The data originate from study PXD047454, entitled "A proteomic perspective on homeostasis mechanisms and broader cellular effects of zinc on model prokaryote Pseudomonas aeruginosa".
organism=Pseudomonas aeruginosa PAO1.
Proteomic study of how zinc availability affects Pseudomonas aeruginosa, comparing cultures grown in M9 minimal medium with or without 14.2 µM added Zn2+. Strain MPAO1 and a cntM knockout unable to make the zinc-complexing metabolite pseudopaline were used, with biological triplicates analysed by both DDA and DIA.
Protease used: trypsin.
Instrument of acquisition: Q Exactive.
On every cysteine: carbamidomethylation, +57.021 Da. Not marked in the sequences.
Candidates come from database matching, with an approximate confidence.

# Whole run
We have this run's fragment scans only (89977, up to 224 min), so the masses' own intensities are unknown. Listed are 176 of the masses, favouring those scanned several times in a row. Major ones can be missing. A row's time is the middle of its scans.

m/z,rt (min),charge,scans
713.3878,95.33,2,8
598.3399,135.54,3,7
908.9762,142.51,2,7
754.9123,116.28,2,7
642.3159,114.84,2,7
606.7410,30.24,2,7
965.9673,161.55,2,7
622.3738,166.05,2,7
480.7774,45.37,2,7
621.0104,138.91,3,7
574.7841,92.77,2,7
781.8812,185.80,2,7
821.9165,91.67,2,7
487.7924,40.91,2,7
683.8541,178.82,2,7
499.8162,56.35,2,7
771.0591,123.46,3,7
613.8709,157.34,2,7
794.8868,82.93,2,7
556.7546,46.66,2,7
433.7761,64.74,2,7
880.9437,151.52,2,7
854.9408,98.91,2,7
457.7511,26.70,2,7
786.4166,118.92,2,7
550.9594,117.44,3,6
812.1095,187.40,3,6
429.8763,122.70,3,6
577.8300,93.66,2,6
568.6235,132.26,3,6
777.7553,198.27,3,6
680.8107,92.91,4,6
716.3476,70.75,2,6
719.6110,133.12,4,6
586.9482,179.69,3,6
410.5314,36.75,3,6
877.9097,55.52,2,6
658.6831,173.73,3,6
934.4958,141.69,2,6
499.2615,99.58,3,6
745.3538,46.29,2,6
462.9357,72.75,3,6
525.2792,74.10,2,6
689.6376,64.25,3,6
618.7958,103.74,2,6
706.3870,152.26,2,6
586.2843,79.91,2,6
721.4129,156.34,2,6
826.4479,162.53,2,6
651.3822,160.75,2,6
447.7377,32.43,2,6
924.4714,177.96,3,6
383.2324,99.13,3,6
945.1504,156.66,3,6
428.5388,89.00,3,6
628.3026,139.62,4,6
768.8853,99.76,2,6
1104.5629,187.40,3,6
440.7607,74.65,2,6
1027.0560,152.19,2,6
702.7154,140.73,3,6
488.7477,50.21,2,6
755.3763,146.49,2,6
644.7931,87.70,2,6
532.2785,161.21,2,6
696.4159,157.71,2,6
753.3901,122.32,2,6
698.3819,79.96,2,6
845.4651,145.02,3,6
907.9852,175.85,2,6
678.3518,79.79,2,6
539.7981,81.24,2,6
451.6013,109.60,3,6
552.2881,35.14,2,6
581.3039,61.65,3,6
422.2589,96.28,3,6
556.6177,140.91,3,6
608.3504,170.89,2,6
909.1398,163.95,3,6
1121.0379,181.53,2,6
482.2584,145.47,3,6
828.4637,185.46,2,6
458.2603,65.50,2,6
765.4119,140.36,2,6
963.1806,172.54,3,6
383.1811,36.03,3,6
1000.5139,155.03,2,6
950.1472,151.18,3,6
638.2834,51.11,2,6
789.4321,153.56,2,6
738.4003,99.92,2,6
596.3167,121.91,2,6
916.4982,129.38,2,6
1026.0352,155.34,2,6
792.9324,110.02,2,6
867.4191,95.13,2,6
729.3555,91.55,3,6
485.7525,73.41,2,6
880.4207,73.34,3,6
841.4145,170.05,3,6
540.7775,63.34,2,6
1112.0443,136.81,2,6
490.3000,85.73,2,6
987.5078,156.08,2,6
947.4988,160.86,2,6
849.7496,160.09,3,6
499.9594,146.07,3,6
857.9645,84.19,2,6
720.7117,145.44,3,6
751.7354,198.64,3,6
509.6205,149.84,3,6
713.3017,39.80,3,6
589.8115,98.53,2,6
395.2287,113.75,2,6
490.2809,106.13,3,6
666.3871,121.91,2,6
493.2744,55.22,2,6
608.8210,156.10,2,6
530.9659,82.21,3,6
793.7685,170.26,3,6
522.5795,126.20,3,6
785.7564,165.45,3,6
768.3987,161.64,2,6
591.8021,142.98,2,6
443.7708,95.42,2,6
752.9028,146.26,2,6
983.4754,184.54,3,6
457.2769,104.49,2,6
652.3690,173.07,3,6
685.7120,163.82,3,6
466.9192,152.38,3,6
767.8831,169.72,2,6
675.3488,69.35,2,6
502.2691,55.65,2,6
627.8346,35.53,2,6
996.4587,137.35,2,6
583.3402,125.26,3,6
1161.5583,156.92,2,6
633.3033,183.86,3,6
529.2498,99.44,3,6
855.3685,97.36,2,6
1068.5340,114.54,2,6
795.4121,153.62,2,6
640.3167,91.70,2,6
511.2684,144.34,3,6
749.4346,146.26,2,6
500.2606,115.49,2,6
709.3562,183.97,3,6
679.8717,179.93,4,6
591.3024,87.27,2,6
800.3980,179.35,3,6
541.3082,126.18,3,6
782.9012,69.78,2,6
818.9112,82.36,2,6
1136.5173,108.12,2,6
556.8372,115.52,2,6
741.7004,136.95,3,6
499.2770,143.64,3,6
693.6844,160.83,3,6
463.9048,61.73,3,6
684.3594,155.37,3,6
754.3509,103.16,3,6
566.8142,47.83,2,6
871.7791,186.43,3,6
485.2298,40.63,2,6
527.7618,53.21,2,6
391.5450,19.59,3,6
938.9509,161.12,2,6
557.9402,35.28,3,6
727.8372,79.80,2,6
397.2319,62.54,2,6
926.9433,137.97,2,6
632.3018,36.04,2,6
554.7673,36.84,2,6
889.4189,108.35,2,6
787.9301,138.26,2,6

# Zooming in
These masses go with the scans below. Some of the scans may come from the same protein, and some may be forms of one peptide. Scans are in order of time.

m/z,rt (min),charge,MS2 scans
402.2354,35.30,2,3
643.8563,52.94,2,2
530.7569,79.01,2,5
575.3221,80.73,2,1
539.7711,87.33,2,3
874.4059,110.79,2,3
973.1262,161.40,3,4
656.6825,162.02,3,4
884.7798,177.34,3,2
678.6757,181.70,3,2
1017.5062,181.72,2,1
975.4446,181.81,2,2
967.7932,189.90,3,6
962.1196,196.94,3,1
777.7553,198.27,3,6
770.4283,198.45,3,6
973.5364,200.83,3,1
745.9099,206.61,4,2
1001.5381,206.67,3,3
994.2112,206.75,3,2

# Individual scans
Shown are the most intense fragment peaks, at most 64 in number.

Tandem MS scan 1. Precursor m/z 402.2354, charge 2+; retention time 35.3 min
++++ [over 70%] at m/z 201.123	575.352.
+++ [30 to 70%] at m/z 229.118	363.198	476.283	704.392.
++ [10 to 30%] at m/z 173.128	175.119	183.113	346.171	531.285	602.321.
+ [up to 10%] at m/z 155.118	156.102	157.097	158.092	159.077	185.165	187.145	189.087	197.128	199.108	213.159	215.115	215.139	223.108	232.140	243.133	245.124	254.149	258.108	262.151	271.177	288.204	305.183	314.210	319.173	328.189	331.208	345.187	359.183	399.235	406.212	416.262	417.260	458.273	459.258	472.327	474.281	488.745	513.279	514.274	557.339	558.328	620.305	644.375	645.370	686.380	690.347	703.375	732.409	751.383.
Ion assignments: 158.092 y1-NH3; 175.119 y1; 185.165 int. VI-CO; 187.145 int. IT-CO; 189.087 int. TS; 197.128 int. IT-H2O; 201.123 a2; 213.159 int. VI; 215.139 int. IT; 229.118 b2; 245.124 y2-NH3; 262.151 y2; 314.210 int. VIT; 328.189 b3; 345.187 y3-H2O; 346.171 y3-NH3; 363.198 y3; 458.273 y4-H2O; 459.258 y4-NH3; 476.283 y4; 557.339 y5-H2O; 558.328 y5-NH3; 575.352 y5; 686.380 y6-H2O; 704.392 y6
Possible peptides:
#1 VEVITSR: 99%
Protein: N-acetyl-gamma-glutamyl-phosphate reductase (argC, Q9I5Q9)

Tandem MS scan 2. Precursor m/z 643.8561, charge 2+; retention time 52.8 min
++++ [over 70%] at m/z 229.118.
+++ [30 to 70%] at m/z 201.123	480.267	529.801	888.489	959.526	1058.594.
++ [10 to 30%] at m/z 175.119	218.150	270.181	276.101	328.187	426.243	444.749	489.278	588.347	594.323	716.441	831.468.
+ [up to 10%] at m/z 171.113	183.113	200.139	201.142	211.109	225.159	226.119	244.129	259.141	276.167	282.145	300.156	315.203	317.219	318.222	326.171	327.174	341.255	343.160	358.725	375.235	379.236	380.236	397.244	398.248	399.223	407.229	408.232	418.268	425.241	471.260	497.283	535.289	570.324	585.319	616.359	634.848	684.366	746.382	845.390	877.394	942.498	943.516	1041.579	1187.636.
Ion assignments: 171.113 int. VA; 175.119 y1; 201.123 a2; 211.109 b2-H2O; 229.118 b2; 244.129 int. DK; 259.141 y2-NH3; 276.167 y2; 282.145 int. EVA-H2O; 300.156 int. EVA; 328.187 b3; 343.160 int. VAGD; 358.725 y6++; 375.235 y3; 399.223 b4; 407.229 y7-H2O++; 444.749 y8++; 480.267 y9++; 489.278 y4; 529.801 y10++; 585.319 y11-H2O++; 588.347 y5; 594.323 y11++; 634.848 p-H2O++; 716.441 y6; 831.468 y7; 888.489 y8; 942.498 y9-NH3; 959.526 y9; 1058.594 y10; 1187.636 y11
Possible peptides:
#1 VEVAGDKVNVTR: 99%
Protein: Electron transfer flavoprotein subunit beta (etfB, Q9HZP6)

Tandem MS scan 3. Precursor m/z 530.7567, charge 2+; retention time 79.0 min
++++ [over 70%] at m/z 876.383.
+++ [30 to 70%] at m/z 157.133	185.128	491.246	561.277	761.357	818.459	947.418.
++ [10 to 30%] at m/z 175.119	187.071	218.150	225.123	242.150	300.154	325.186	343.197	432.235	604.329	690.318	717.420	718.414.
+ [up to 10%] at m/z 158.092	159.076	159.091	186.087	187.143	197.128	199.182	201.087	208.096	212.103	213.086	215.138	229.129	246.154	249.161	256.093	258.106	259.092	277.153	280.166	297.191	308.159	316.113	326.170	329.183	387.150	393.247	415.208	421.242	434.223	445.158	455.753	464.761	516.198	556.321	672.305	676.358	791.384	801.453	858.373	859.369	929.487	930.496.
Ion assignments: 157.133 a2; 158.092 y1-NH3; 159.076 int. AD-CO; 159.091 Imm-W; 175.119 y1; 185.128 b2; 187.071 int. AD; 201.087 int. AE; 229.129 y2-NH3; 246.154 y2; 258.106 int. ADA; 259.092 int. EE; 300.154 b3; 316.113 int. DAE; 387.150 int. ADAE; 415.208 y3-NH3; 432.235 y3; 445.158 int. DAEE; 561.277 y4; 672.305 y5-H2O; 690.318 y5; 761.357 y6; 858.373 y7-H2O; 876.383 y7; 947.418 y8
Possible peptides:
#1 LADAEEWAR: 99%
Protein: N-acetyl-gamma-glutamyl-phosphate reductase (argC, Q9I5Q9)
Another precursor seems to contribute: LQTLLGSEAK, charge 2, m/z 530.31; its peaks: 218.150 y2; 242.150 b2; 343.197 b3; 434.223 y4; 491.246 y5; 604.329 y6; 818.459 y8

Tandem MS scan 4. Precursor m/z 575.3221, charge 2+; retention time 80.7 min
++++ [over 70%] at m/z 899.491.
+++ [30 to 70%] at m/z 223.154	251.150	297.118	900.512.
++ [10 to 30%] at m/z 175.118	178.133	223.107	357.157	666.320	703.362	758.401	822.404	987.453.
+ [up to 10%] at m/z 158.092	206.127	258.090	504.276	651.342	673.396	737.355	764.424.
Ion assignments: 158.092 y1-NH3; 175.118 y1; 223.154 a2; 251.150 b2; 673.396 y6; 899.491 y8
Possible peptides:
#1 HLPEISQGLR: 90%
Protein: N-acetyl-gamma-glutamyl-phosphate reductase (argC, Q9I5Q9)

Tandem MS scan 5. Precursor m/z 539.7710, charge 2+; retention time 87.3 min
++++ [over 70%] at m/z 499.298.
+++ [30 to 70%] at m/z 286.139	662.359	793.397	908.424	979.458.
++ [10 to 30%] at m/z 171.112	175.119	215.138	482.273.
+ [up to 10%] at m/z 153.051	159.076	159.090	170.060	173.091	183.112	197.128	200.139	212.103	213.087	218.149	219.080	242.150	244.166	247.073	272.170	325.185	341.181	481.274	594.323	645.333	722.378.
Ion assignments: 171.112 b2; 175.119 y1; 212.103 int. PN; 219.080 int. DM-CO; 247.073 int. DM; 286.139 b3; 325.185 int. PNL; 482.273 y4-NH3; 499.298 y4; 645.333 y5-NH3; 662.359 y5; 793.397 y6; 908.424 y7; 979.458 y8
Possible peptides:
#1 VADMYPNLR: 99%
Protein: N-acetyl-gamma-glutamyl-phosphate reductase (argC, Q9I5Q9)

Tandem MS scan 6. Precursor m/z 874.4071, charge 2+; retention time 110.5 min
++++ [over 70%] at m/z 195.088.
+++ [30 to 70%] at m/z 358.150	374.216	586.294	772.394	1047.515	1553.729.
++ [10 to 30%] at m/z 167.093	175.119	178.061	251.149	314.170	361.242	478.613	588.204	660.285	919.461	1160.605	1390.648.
Ion assignments: 167.093 a2; 175.119 y1; 195.088 b2; 358.150 b3; 374.216 y3; 586.294 y5; 588.204 b5; 772.394 y7; 919.461 y8; 1047.515 y9; 1160.605 y10; 1390.648 y12; 1553.729 y13
Possible peptides:
#1 GHYDDLQFSVPDAQR: 99%
Protein: N-acetyl-gamma-glutamyl-phosphate reductase (argC, Q9I5Q9)

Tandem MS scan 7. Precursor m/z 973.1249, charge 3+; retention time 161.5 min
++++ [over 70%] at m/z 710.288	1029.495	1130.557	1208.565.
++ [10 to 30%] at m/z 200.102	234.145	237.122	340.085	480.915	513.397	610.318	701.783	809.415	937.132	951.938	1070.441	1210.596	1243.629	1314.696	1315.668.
Ion assignments: 200.102 b2; 234.145 y2; 610.318 y6; 809.415 y8; 1029.495 y10; 1070.441 b10-NH3; 1130.557 y11; 1243.629 y12
Possible peptides:
#1 QAIDSDNNQTGQM[+15.9949]LAALTGYAQGTFASK: 90%
Protein: Electron transfer flavoprotein subunit beta (etfB, Q9HZP6)

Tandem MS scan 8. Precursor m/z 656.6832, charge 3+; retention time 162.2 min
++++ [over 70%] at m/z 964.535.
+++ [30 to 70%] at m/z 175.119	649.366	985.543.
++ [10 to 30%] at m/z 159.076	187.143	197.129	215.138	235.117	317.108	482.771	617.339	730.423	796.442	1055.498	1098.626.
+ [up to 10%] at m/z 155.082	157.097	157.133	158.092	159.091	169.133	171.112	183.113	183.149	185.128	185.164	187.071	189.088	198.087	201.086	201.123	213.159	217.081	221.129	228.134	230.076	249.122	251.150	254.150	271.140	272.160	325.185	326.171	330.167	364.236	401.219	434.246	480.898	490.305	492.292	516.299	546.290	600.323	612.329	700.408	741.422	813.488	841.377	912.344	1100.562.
Ion assignments: 158.092 y1-NH3; 159.076 b2; 175.119 y1; 198.087 b3-H2O; 230.076 int. GGD; 254.150 int. GLT-H2O; 272.160 int. GLT; 317.108 int. SGGD; 434.246 y7++; 482.771 y8++; 516.299 y4; 600.323 y5-NH3; 617.339 y5; 730.423 y6; 741.422 y13++; 964.535 y8
Possible peptides:
#1 ASGGDVGLTFVPHLTPMIR: 90%
Protein: N-acetyl-gamma-glutamyl-phosphate reductase (argC, Q9I5Q9)

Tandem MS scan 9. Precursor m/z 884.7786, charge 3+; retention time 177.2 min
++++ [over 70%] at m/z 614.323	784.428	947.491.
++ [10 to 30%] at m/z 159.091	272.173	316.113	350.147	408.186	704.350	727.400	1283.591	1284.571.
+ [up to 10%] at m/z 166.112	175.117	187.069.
Ion assignments: 159.091 Imm-W; 175.117 y1; 316.113 int. DEA; 350.147 b2; 614.323 y5; 727.400 y6; 784.428 y7; 947.491 y8
Possible peptides:
#1 WYGQPHGAPALLDEAVYGLPEVNR: 90%
Protein: N-acetyl-gamma-glutamyl-phosphate reductase (argC, Q9I5Q9)

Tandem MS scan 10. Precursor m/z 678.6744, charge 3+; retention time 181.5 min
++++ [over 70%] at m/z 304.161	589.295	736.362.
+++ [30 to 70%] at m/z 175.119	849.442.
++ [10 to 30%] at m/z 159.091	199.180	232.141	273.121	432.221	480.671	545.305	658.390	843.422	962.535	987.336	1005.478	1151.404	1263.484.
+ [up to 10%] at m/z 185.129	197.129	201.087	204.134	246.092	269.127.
Ion assignments: 175.119 y1; 185.129 int. AL; 246.092 int. NM; 273.121 b4; 304.161 y2; 589.295 y5; 736.362 y6; 849.442 y7; 962.535 y8
Possible peptides:
#1 GASGQALQNMNILFGLDER: 90%
Protein: N-acetyl-gamma-glutamyl-phosphate reductase (argC, Q9I5Q9)

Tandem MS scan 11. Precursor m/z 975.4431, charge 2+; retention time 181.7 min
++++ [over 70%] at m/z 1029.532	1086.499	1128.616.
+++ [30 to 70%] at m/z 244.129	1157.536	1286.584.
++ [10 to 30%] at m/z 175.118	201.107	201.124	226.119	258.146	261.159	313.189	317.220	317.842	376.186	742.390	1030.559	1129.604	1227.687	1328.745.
Ion assignments: 226.119 b3-H2O; 244.129 b3; 258.146 int. GSL; 317.220 y3; 1086.499 y10; 1157.536 y11; 1286.584 y12
Possible peptides:
#1 VGSLFCEAGESMMAYAVK: 90%
Protein: N-acetyl-gamma-glutamyl-phosphate reductase (argC, Q9I5Q9)

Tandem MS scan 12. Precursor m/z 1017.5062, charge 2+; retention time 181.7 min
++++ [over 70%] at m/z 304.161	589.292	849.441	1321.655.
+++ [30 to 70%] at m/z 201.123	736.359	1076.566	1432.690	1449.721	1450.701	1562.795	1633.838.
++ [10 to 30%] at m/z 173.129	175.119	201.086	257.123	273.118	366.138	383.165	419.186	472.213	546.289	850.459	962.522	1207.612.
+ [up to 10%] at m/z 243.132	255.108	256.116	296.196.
The same neutral mass as scan 10, at another charge and at about the same time. Recurring here: that scan's b4, y1, y2, y5, y6, y7 and y8.
Ion assignments: 175.119 y1; 255.108 b4-H2O; 257.123 int. GQA; 273.118 b4; 304.161 y2; 383.165 b5-H2O; 419.186 y3; 472.213 b6; 589.292 y5; 736.359 y6; 849.441 y7; 962.522 y8; 1076.566 y9; 1207.612 y10; 1321.655 y11; 1432.690 y12-NH3; 1449.721 y12; 1562.795 y13; 1633.838 y14
Possible peptides:
#1 GASGQALQNMNILFGLDER: 99%
Protein: N-acetyl-gamma-glutamyl-phosphate reductase (argC, Q9I5Q9)

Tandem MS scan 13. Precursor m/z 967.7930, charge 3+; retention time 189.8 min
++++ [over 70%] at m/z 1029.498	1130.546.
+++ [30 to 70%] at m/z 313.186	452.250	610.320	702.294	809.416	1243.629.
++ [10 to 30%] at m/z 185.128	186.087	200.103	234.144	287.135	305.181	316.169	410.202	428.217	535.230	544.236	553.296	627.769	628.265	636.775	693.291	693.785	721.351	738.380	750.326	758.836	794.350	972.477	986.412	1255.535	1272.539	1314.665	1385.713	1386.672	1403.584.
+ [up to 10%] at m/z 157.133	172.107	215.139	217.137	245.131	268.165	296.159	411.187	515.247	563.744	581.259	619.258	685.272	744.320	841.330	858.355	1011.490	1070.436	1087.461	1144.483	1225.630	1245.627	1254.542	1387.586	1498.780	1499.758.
Relative to scan 7, this peptide measures about 16.00 Da lighter. Recurring here: that scan's b2, y2, y6, y8, y10, y11 and y12.
Ion assignments: 157.133 int. AI-CO; 172.107 a2; 185.128 int. AI; 186.087 int. GQ; 200.103 b2; 215.139 int. LT; 217.137 int. ML-CO; 234.144 y2; 245.131 int. ML; 287.135 int. QTG; 296.159 b3-NH3; 305.181 y3; 313.186 b3; 316.169 int. MLA; 410.202 b4-H2O; 411.187 b4-NH3; 428.217 b4; 452.250 y4; 515.247 b5; 553.296 y5; 610.320 y6; 721.351 y7-NH3; 738.380 y7; 744.320 b7; 809.416 y8; 841.330 b8-NH3; 858.355 b8; 972.477 y9; 986.412 b9; 1011.490 y10-H2O; 1029.498 y10; 1070.436 b10-NH3; 1087.461 b10; 1130.546 y11; 1144.483 b11; 1225.630 y12-H2O; 1243.629 y12; 1254.542 b12-H2O; 1272.539 b12; 1314.665 y13; 1385.713 y14; 1403.584 b13; 1498.780 y15
Possible peptides:
#1 QAIDSDNNQTGQMLAALTGYAQGTFASK: 99%
Protein: Electron transfer flavoprotein subunit beta (etfB, Q9HZP6)

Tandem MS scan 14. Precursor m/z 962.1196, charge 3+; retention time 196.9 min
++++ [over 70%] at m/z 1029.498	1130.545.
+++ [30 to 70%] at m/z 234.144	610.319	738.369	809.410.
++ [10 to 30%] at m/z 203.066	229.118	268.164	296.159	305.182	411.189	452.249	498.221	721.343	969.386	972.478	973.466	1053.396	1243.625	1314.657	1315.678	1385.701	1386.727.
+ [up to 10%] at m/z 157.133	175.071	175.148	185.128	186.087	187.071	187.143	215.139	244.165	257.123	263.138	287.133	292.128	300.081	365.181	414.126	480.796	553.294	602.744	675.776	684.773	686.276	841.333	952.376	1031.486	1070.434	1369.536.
Compared with scan 13, this peptide measures about 17.02 Da lighter. Recurring here: scan 13's y7, y8, y9, y10, y11, y12, y13 and y14. Shifted by that mass: scan 13's b3 to 296.159, b4 to 411.189, b5 to 498.221, b8 to 841.333, b9 to 969.386.
Ion assignments: 157.133 int. AI-CO; 175.071 int. DS-CO; 185.128 int. AI; 186.087 int. GQ; 187.143 int. LT-CO; 203.066 int. DS; 215.139 int. LT; 229.118 int. ID; 234.144 y2; 257.123 int. AQG; 268.164 a3; 287.133 int. QTG; 292.128 int. GYA; 296.159 b3; 305.182 y3; 411.189 b4; 452.249 y4; 498.221 b5; 553.294 y5; 610.319 y6; 721.343 y7-NH3; 738.369 y7; 809.410 y8; 841.333 b8; 952.376 b9-NH3; 969.386 b9; 972.478 y9; 1029.498 y10; 1053.396 b10-NH3; 1070.434 b10; 1130.545 y11; 1243.625 y12; 1314.657 y13; 1369.536 b13-NH3; 1385.701 y14
Possible peptides:
#1 [-17.0265]-QAIDSDNNQTGQMLAALTGYAQGTFASK: 99%
Protein: Electron transfer flavoprotein subunit beta (etfB, Q9HZP6)

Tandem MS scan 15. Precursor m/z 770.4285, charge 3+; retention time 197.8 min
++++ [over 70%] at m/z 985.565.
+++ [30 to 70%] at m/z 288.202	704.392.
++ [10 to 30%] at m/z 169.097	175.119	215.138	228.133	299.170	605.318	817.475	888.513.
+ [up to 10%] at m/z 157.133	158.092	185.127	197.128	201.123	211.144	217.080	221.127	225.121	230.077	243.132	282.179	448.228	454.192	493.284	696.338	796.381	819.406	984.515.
Ion assignments: 157.133 int. AL-CO; 158.092 y1-NH3; 169.097 int. PA; 175.119 y1; 185.127 int. AL; 201.123 int. TV; 211.144 int. LP; 215.138 a2; 217.080 int. TD; 225.121 b2-H2O; 228.133 int. LN; 230.077 int. DGG; 243.132 b2; 282.179 int. LPA; 288.202 y2; 299.170 int. GLQ; 454.192 b5-H2O; 493.284 y9++; 605.318 y5; 704.392 y6; 796.381 b8-H2O; 817.475 y7; 888.513 y8; 984.515 b10; 985.565 y9
Possible peptides:
#1 EIDGGLQTVALNLPAIVTTDLR: 90%
Protein: Electron transfer flavoprotein subunit beta (etfB, Q9HZP6)

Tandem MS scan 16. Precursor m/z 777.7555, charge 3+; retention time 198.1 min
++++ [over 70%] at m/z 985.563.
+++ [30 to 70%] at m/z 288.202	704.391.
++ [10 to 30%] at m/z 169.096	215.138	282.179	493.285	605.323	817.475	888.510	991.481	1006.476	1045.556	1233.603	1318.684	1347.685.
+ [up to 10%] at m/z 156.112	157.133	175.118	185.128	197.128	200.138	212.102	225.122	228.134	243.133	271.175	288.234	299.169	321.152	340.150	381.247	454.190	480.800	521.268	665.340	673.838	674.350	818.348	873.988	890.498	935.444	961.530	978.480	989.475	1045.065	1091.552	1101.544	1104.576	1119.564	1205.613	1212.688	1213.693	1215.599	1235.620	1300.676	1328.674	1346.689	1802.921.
Against scan 15, this peptide measures about 21.98 Da heavier. Recurring here: scan 15's y1, y2, y5, y6, y7, y8, y9 and y9++. Moved by the same mass: scan 15's b10 to 1006.476.
Ion assignments: 157.133 int. AL-CO; 169.096 int. PA; 175.118 y1; 185.128 int. AL; 200.138 int. LN-CO; 215.138 a2; 225.122 b2-H2O; 228.134 int. LN; 243.133 b2; 271.175 y2-NH3; 282.179 int. LPA; 288.202 y2; 299.169 int. GLQ; 381.247 int. PAIV; 493.285 y9++; 605.323 y5; 704.391 y6; 817.475 y7; 888.510 y8; 935.444 b9; 978.480 a10; 985.563 y9; 1006.476 b10; 1045.065 y20++; 1101.544 b11-H2O; 1119.564 b11; 1205.613 a12; 1212.688 y11; 1215.599 b12-H2O; 1233.603 b12; 1328.674 b13-H2O; 1346.689 b13; 1347.685 b13 M+1
Possible peptides:
#1 EIDGGLQTVALNLPAIVTTDLR + a sodium ion in place of a proton (+21.982 Da) (site open): 90%
Protein: Electron transfer flavoprotein subunit beta (etfB, Q9HZP6)

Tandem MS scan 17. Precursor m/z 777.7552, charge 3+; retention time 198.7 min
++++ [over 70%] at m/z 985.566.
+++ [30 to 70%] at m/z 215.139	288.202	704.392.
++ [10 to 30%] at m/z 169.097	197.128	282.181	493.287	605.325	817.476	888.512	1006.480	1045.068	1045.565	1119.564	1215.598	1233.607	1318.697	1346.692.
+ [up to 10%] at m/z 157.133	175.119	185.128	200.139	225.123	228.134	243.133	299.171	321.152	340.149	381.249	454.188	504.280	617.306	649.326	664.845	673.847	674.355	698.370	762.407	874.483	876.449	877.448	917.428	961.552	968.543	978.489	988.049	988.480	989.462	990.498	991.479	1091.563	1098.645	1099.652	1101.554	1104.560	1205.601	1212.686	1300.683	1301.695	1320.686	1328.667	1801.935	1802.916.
The same precursor as scan 16. Shared peaks include scan 16's y5, y6, y7, y8, y9, y9++, y11 and y20++.
Ion assignments: 157.133 int. AL-CO; 169.097 int. PA; 175.119 y1; 185.128 int. AL; 200.139 int. LN-CO; 215.139 a2; 225.123 b2-H2O; 228.134 int. LN; 243.133 b2; 282.181 int. LPA; 288.202 y2; 299.171 int. GLQ; 381.249 int. PAIV; 493.287 y9++; 504.280 y4; 605.325 y5; 704.392 y6; 817.476 y7; 888.512 y8; 917.428 b9-H2O; 968.543 y9-NH3; 978.489 a10; 985.566 y9; 989.462 b10-NH3; 1006.480 b10; 1045.068 y20++; 1045.565 y20++ M+1; 1091.563 a11; 1098.645 y10; 1099.652 y10 M+1; 1101.554 b11-H2O; 1119.564 b11; 1212.686 y11; 1215.598 b12-H2O; 1233.607 b12; 1318.697 a13; 1346.692 b13
Possible peptides:
#1 EIDGGLQTVALNLPAIVTTDLR, carrying a sodium ion in place of a proton (+21.982 Da) at an undetermined site: 90%
Protein: Electron transfer flavoprotein subunit beta (etfB, Q9HZP6)

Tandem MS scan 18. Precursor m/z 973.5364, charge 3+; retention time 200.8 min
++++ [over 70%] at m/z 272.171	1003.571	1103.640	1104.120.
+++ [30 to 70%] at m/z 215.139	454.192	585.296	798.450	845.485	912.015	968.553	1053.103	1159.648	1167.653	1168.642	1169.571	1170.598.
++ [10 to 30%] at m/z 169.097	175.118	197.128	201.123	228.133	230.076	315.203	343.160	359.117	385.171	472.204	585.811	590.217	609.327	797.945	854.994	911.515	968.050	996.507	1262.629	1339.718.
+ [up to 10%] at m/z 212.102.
Ion assignments: 169.097 int. PA; 175.118 y1; 201.123 int. TV; 215.139 a2; 228.133 int. LN; 230.076 int. DGG; 272.171 y2; 343.160 int. IDGG; 454.192 b5-H2O; 472.204 b5; 797.945 y14++; 845.485 y15-H2O++; 911.515 y16++; 968.050 y17++; 1003.571 y18++; 1053.103 y19++; 1103.640 y20++; 1167.653 y21++
Possible peptides:
#1 EIDGGLQTVALNLPAIVTTDLRLNEPR: 90%
Protein: Electron transfer flavoprotein subunit beta (etfB, Q9HZP6)

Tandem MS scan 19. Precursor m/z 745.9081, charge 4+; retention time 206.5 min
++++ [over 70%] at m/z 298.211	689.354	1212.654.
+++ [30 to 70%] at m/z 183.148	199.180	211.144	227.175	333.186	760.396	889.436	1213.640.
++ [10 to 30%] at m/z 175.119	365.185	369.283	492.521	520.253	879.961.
Ion assignments: 175.119 y1; 183.148 int. IP-CO; 199.180 a2; 211.144 int. IP; 227.175 b2; 298.211 b3; 333.186 y3; 689.354 y7; 760.396 y8; 889.436 y9; 1212.654 y12
Possible peptides:
#1 LIAVPGCYPTATQLGLIPLLEAGLADASR: 90%
Protein: N-acetyl-gamma-glutamyl-phosphate reductase (argC, Q9I5Q9)

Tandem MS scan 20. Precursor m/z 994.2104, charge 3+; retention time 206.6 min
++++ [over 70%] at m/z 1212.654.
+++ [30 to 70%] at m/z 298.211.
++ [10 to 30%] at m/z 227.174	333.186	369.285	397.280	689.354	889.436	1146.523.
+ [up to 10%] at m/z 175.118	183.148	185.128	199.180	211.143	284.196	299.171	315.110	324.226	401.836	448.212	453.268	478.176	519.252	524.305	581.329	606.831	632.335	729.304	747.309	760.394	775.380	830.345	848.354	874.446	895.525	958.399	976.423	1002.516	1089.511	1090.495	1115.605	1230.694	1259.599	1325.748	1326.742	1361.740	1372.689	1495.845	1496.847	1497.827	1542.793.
Same neutral mass as scan 19, at another charge and at about the same time. The peaks in common include that scan's b2, b3, y1, y3, y7, y8, y9 and y12.
Ion assignments: 175.118 y1; 183.148 int. IP-CO; 185.128 int. IA; 199.180 a2; 211.143 int. IP; 227.174 b2; 284.196 int. IAV; 298.211 b3; 299.171 int. QLG; 315.110 int. PGC; 324.226 int. LIP; 333.186 y3; 369.285 a4; 397.280 b4; 448.212 y4; 453.268 int. PLLE; 478.176 int. PGCY; 519.252 y5; 524.305 int. PLLEA; 581.329 int. PLLEAG; 606.831 y12++; 632.335 y6; 689.354 y7; 760.394 y8; 874.446 b8; 889.436 y9; 1002.516 y10; 1115.605 y11; 1212.654 y12; 1325.748 y13; 1326.742 y13 M+1; 1372.689 b13; 1495.845 y15; 1496.847 y15 M+1; 1542.793 b15
Possible peptides:
#1 LIAVPGCYPTATQLGLIPLLEAGLADASR: 99%
Protein: N-acetyl-gamma-glutamyl-phosphate reductase (argC, Q9I5Q9)

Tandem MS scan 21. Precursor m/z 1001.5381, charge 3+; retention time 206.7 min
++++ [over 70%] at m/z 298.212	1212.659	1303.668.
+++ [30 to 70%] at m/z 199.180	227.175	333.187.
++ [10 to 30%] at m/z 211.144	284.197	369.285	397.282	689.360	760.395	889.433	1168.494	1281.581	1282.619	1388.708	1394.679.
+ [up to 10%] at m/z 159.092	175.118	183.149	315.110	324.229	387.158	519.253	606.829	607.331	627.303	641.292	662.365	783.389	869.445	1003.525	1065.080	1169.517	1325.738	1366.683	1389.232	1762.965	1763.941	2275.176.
Ion assignments: nothing assigned
Possible peptides: no confident match

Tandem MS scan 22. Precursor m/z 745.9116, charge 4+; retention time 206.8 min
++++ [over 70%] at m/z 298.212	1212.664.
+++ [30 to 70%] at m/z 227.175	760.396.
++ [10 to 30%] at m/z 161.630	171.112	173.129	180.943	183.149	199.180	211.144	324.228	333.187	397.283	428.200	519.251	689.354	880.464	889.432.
The same neutral mass as scan 20, at another charge and at about the same time. Recurring here: that scan's b3, b4, y3, y5, y7, y8, y9 and y12.
Ion assignments: 171.112 int. AV; 183.149 int. IP-CO; 199.180 a2; 211.144 int. IP; 227.175 b2; 298.212 b3; 324.228 int. LIP; 333.187 y3; 397.283 b4; 519.251 y5; 689.354 y7; 760.396 y8; 889.432 y9; 1212.664 y12
Possible peptides:
#1 LIAVPGCYPTATQLGLIPLLEAGLADASR: 90%
Protein: N-acetyl-gamma-glutamyl-phosphate reductase (argC, Q9I5Q9)

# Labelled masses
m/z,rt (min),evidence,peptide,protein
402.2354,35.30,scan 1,VEVITSR,argC
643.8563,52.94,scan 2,VEVAGDKVNVTR,etfB
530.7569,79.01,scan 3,LADAEEWAR,argC
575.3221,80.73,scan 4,HLPEISQGLR,argC
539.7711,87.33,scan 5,VADMYPNLR,argC
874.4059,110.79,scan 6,GHYDDLQFSVPDAQR,argC
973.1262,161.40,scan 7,QAIDSDNNQTGQM[+15.9949]LAALTGYAQGTFASK,etfB
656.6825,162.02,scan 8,ASGGDVGLTFVPHLTPMIR,argC
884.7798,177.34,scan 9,WYGQPHGAPALLDEAVYGLPEVNR,argC
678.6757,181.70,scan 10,GASGQALQNMNILFGLDER,argC
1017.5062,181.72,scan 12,GASGQALQNMNILFGLDER,argC
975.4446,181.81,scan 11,VGSLFCEAGESMMAYAVK,argC
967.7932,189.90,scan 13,QAIDSDNNQTGQMLAALTGYAQGTFASK,etfB
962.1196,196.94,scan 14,[-17.0265]-QAIDSDNNQTGQMLAALTGYAQGTFASK,etfB
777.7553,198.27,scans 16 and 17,"EIDGGLQTVALNLPAIVTTDLR and a sodium ion in place of a proton (+21.982 Da), position not fixed by the fragments",etfB
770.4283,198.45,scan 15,EIDGGLQTVALNLPAIVTTDLR,etfB
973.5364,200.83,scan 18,EIDGGLQTVALNLPAIVTTDLRLNEPR,etfB
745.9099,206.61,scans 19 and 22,LIAVPGCYPTATQLGLIPLLEAGLADASR,argC
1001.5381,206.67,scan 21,not assigned,-
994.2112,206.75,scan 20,LIAVPGCYPTATQLGLIPLLEAGLADASR,argC

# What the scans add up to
- Scans 1, 3, 4, 5, 6, 8, 9, 10, 11, 12, 19, 20 and 22: 10 peptides of N-acetyl-gamma-glutamyl-phosphate reductase (argC, Q9I5Q9). These scans cover residues 29-35, 42-65, 104-136, 144-172, 190-207, 211-220, 222-240 and 316-334 of its 344 residues.
- Scans 2, 7, 13, 14, 15, 16, 17 and 18: 4 peptides of Electron transfer flavoprotein subunit beta (etfB, Q9HZP6). These scans cover residues 118-184 of its 249 residues.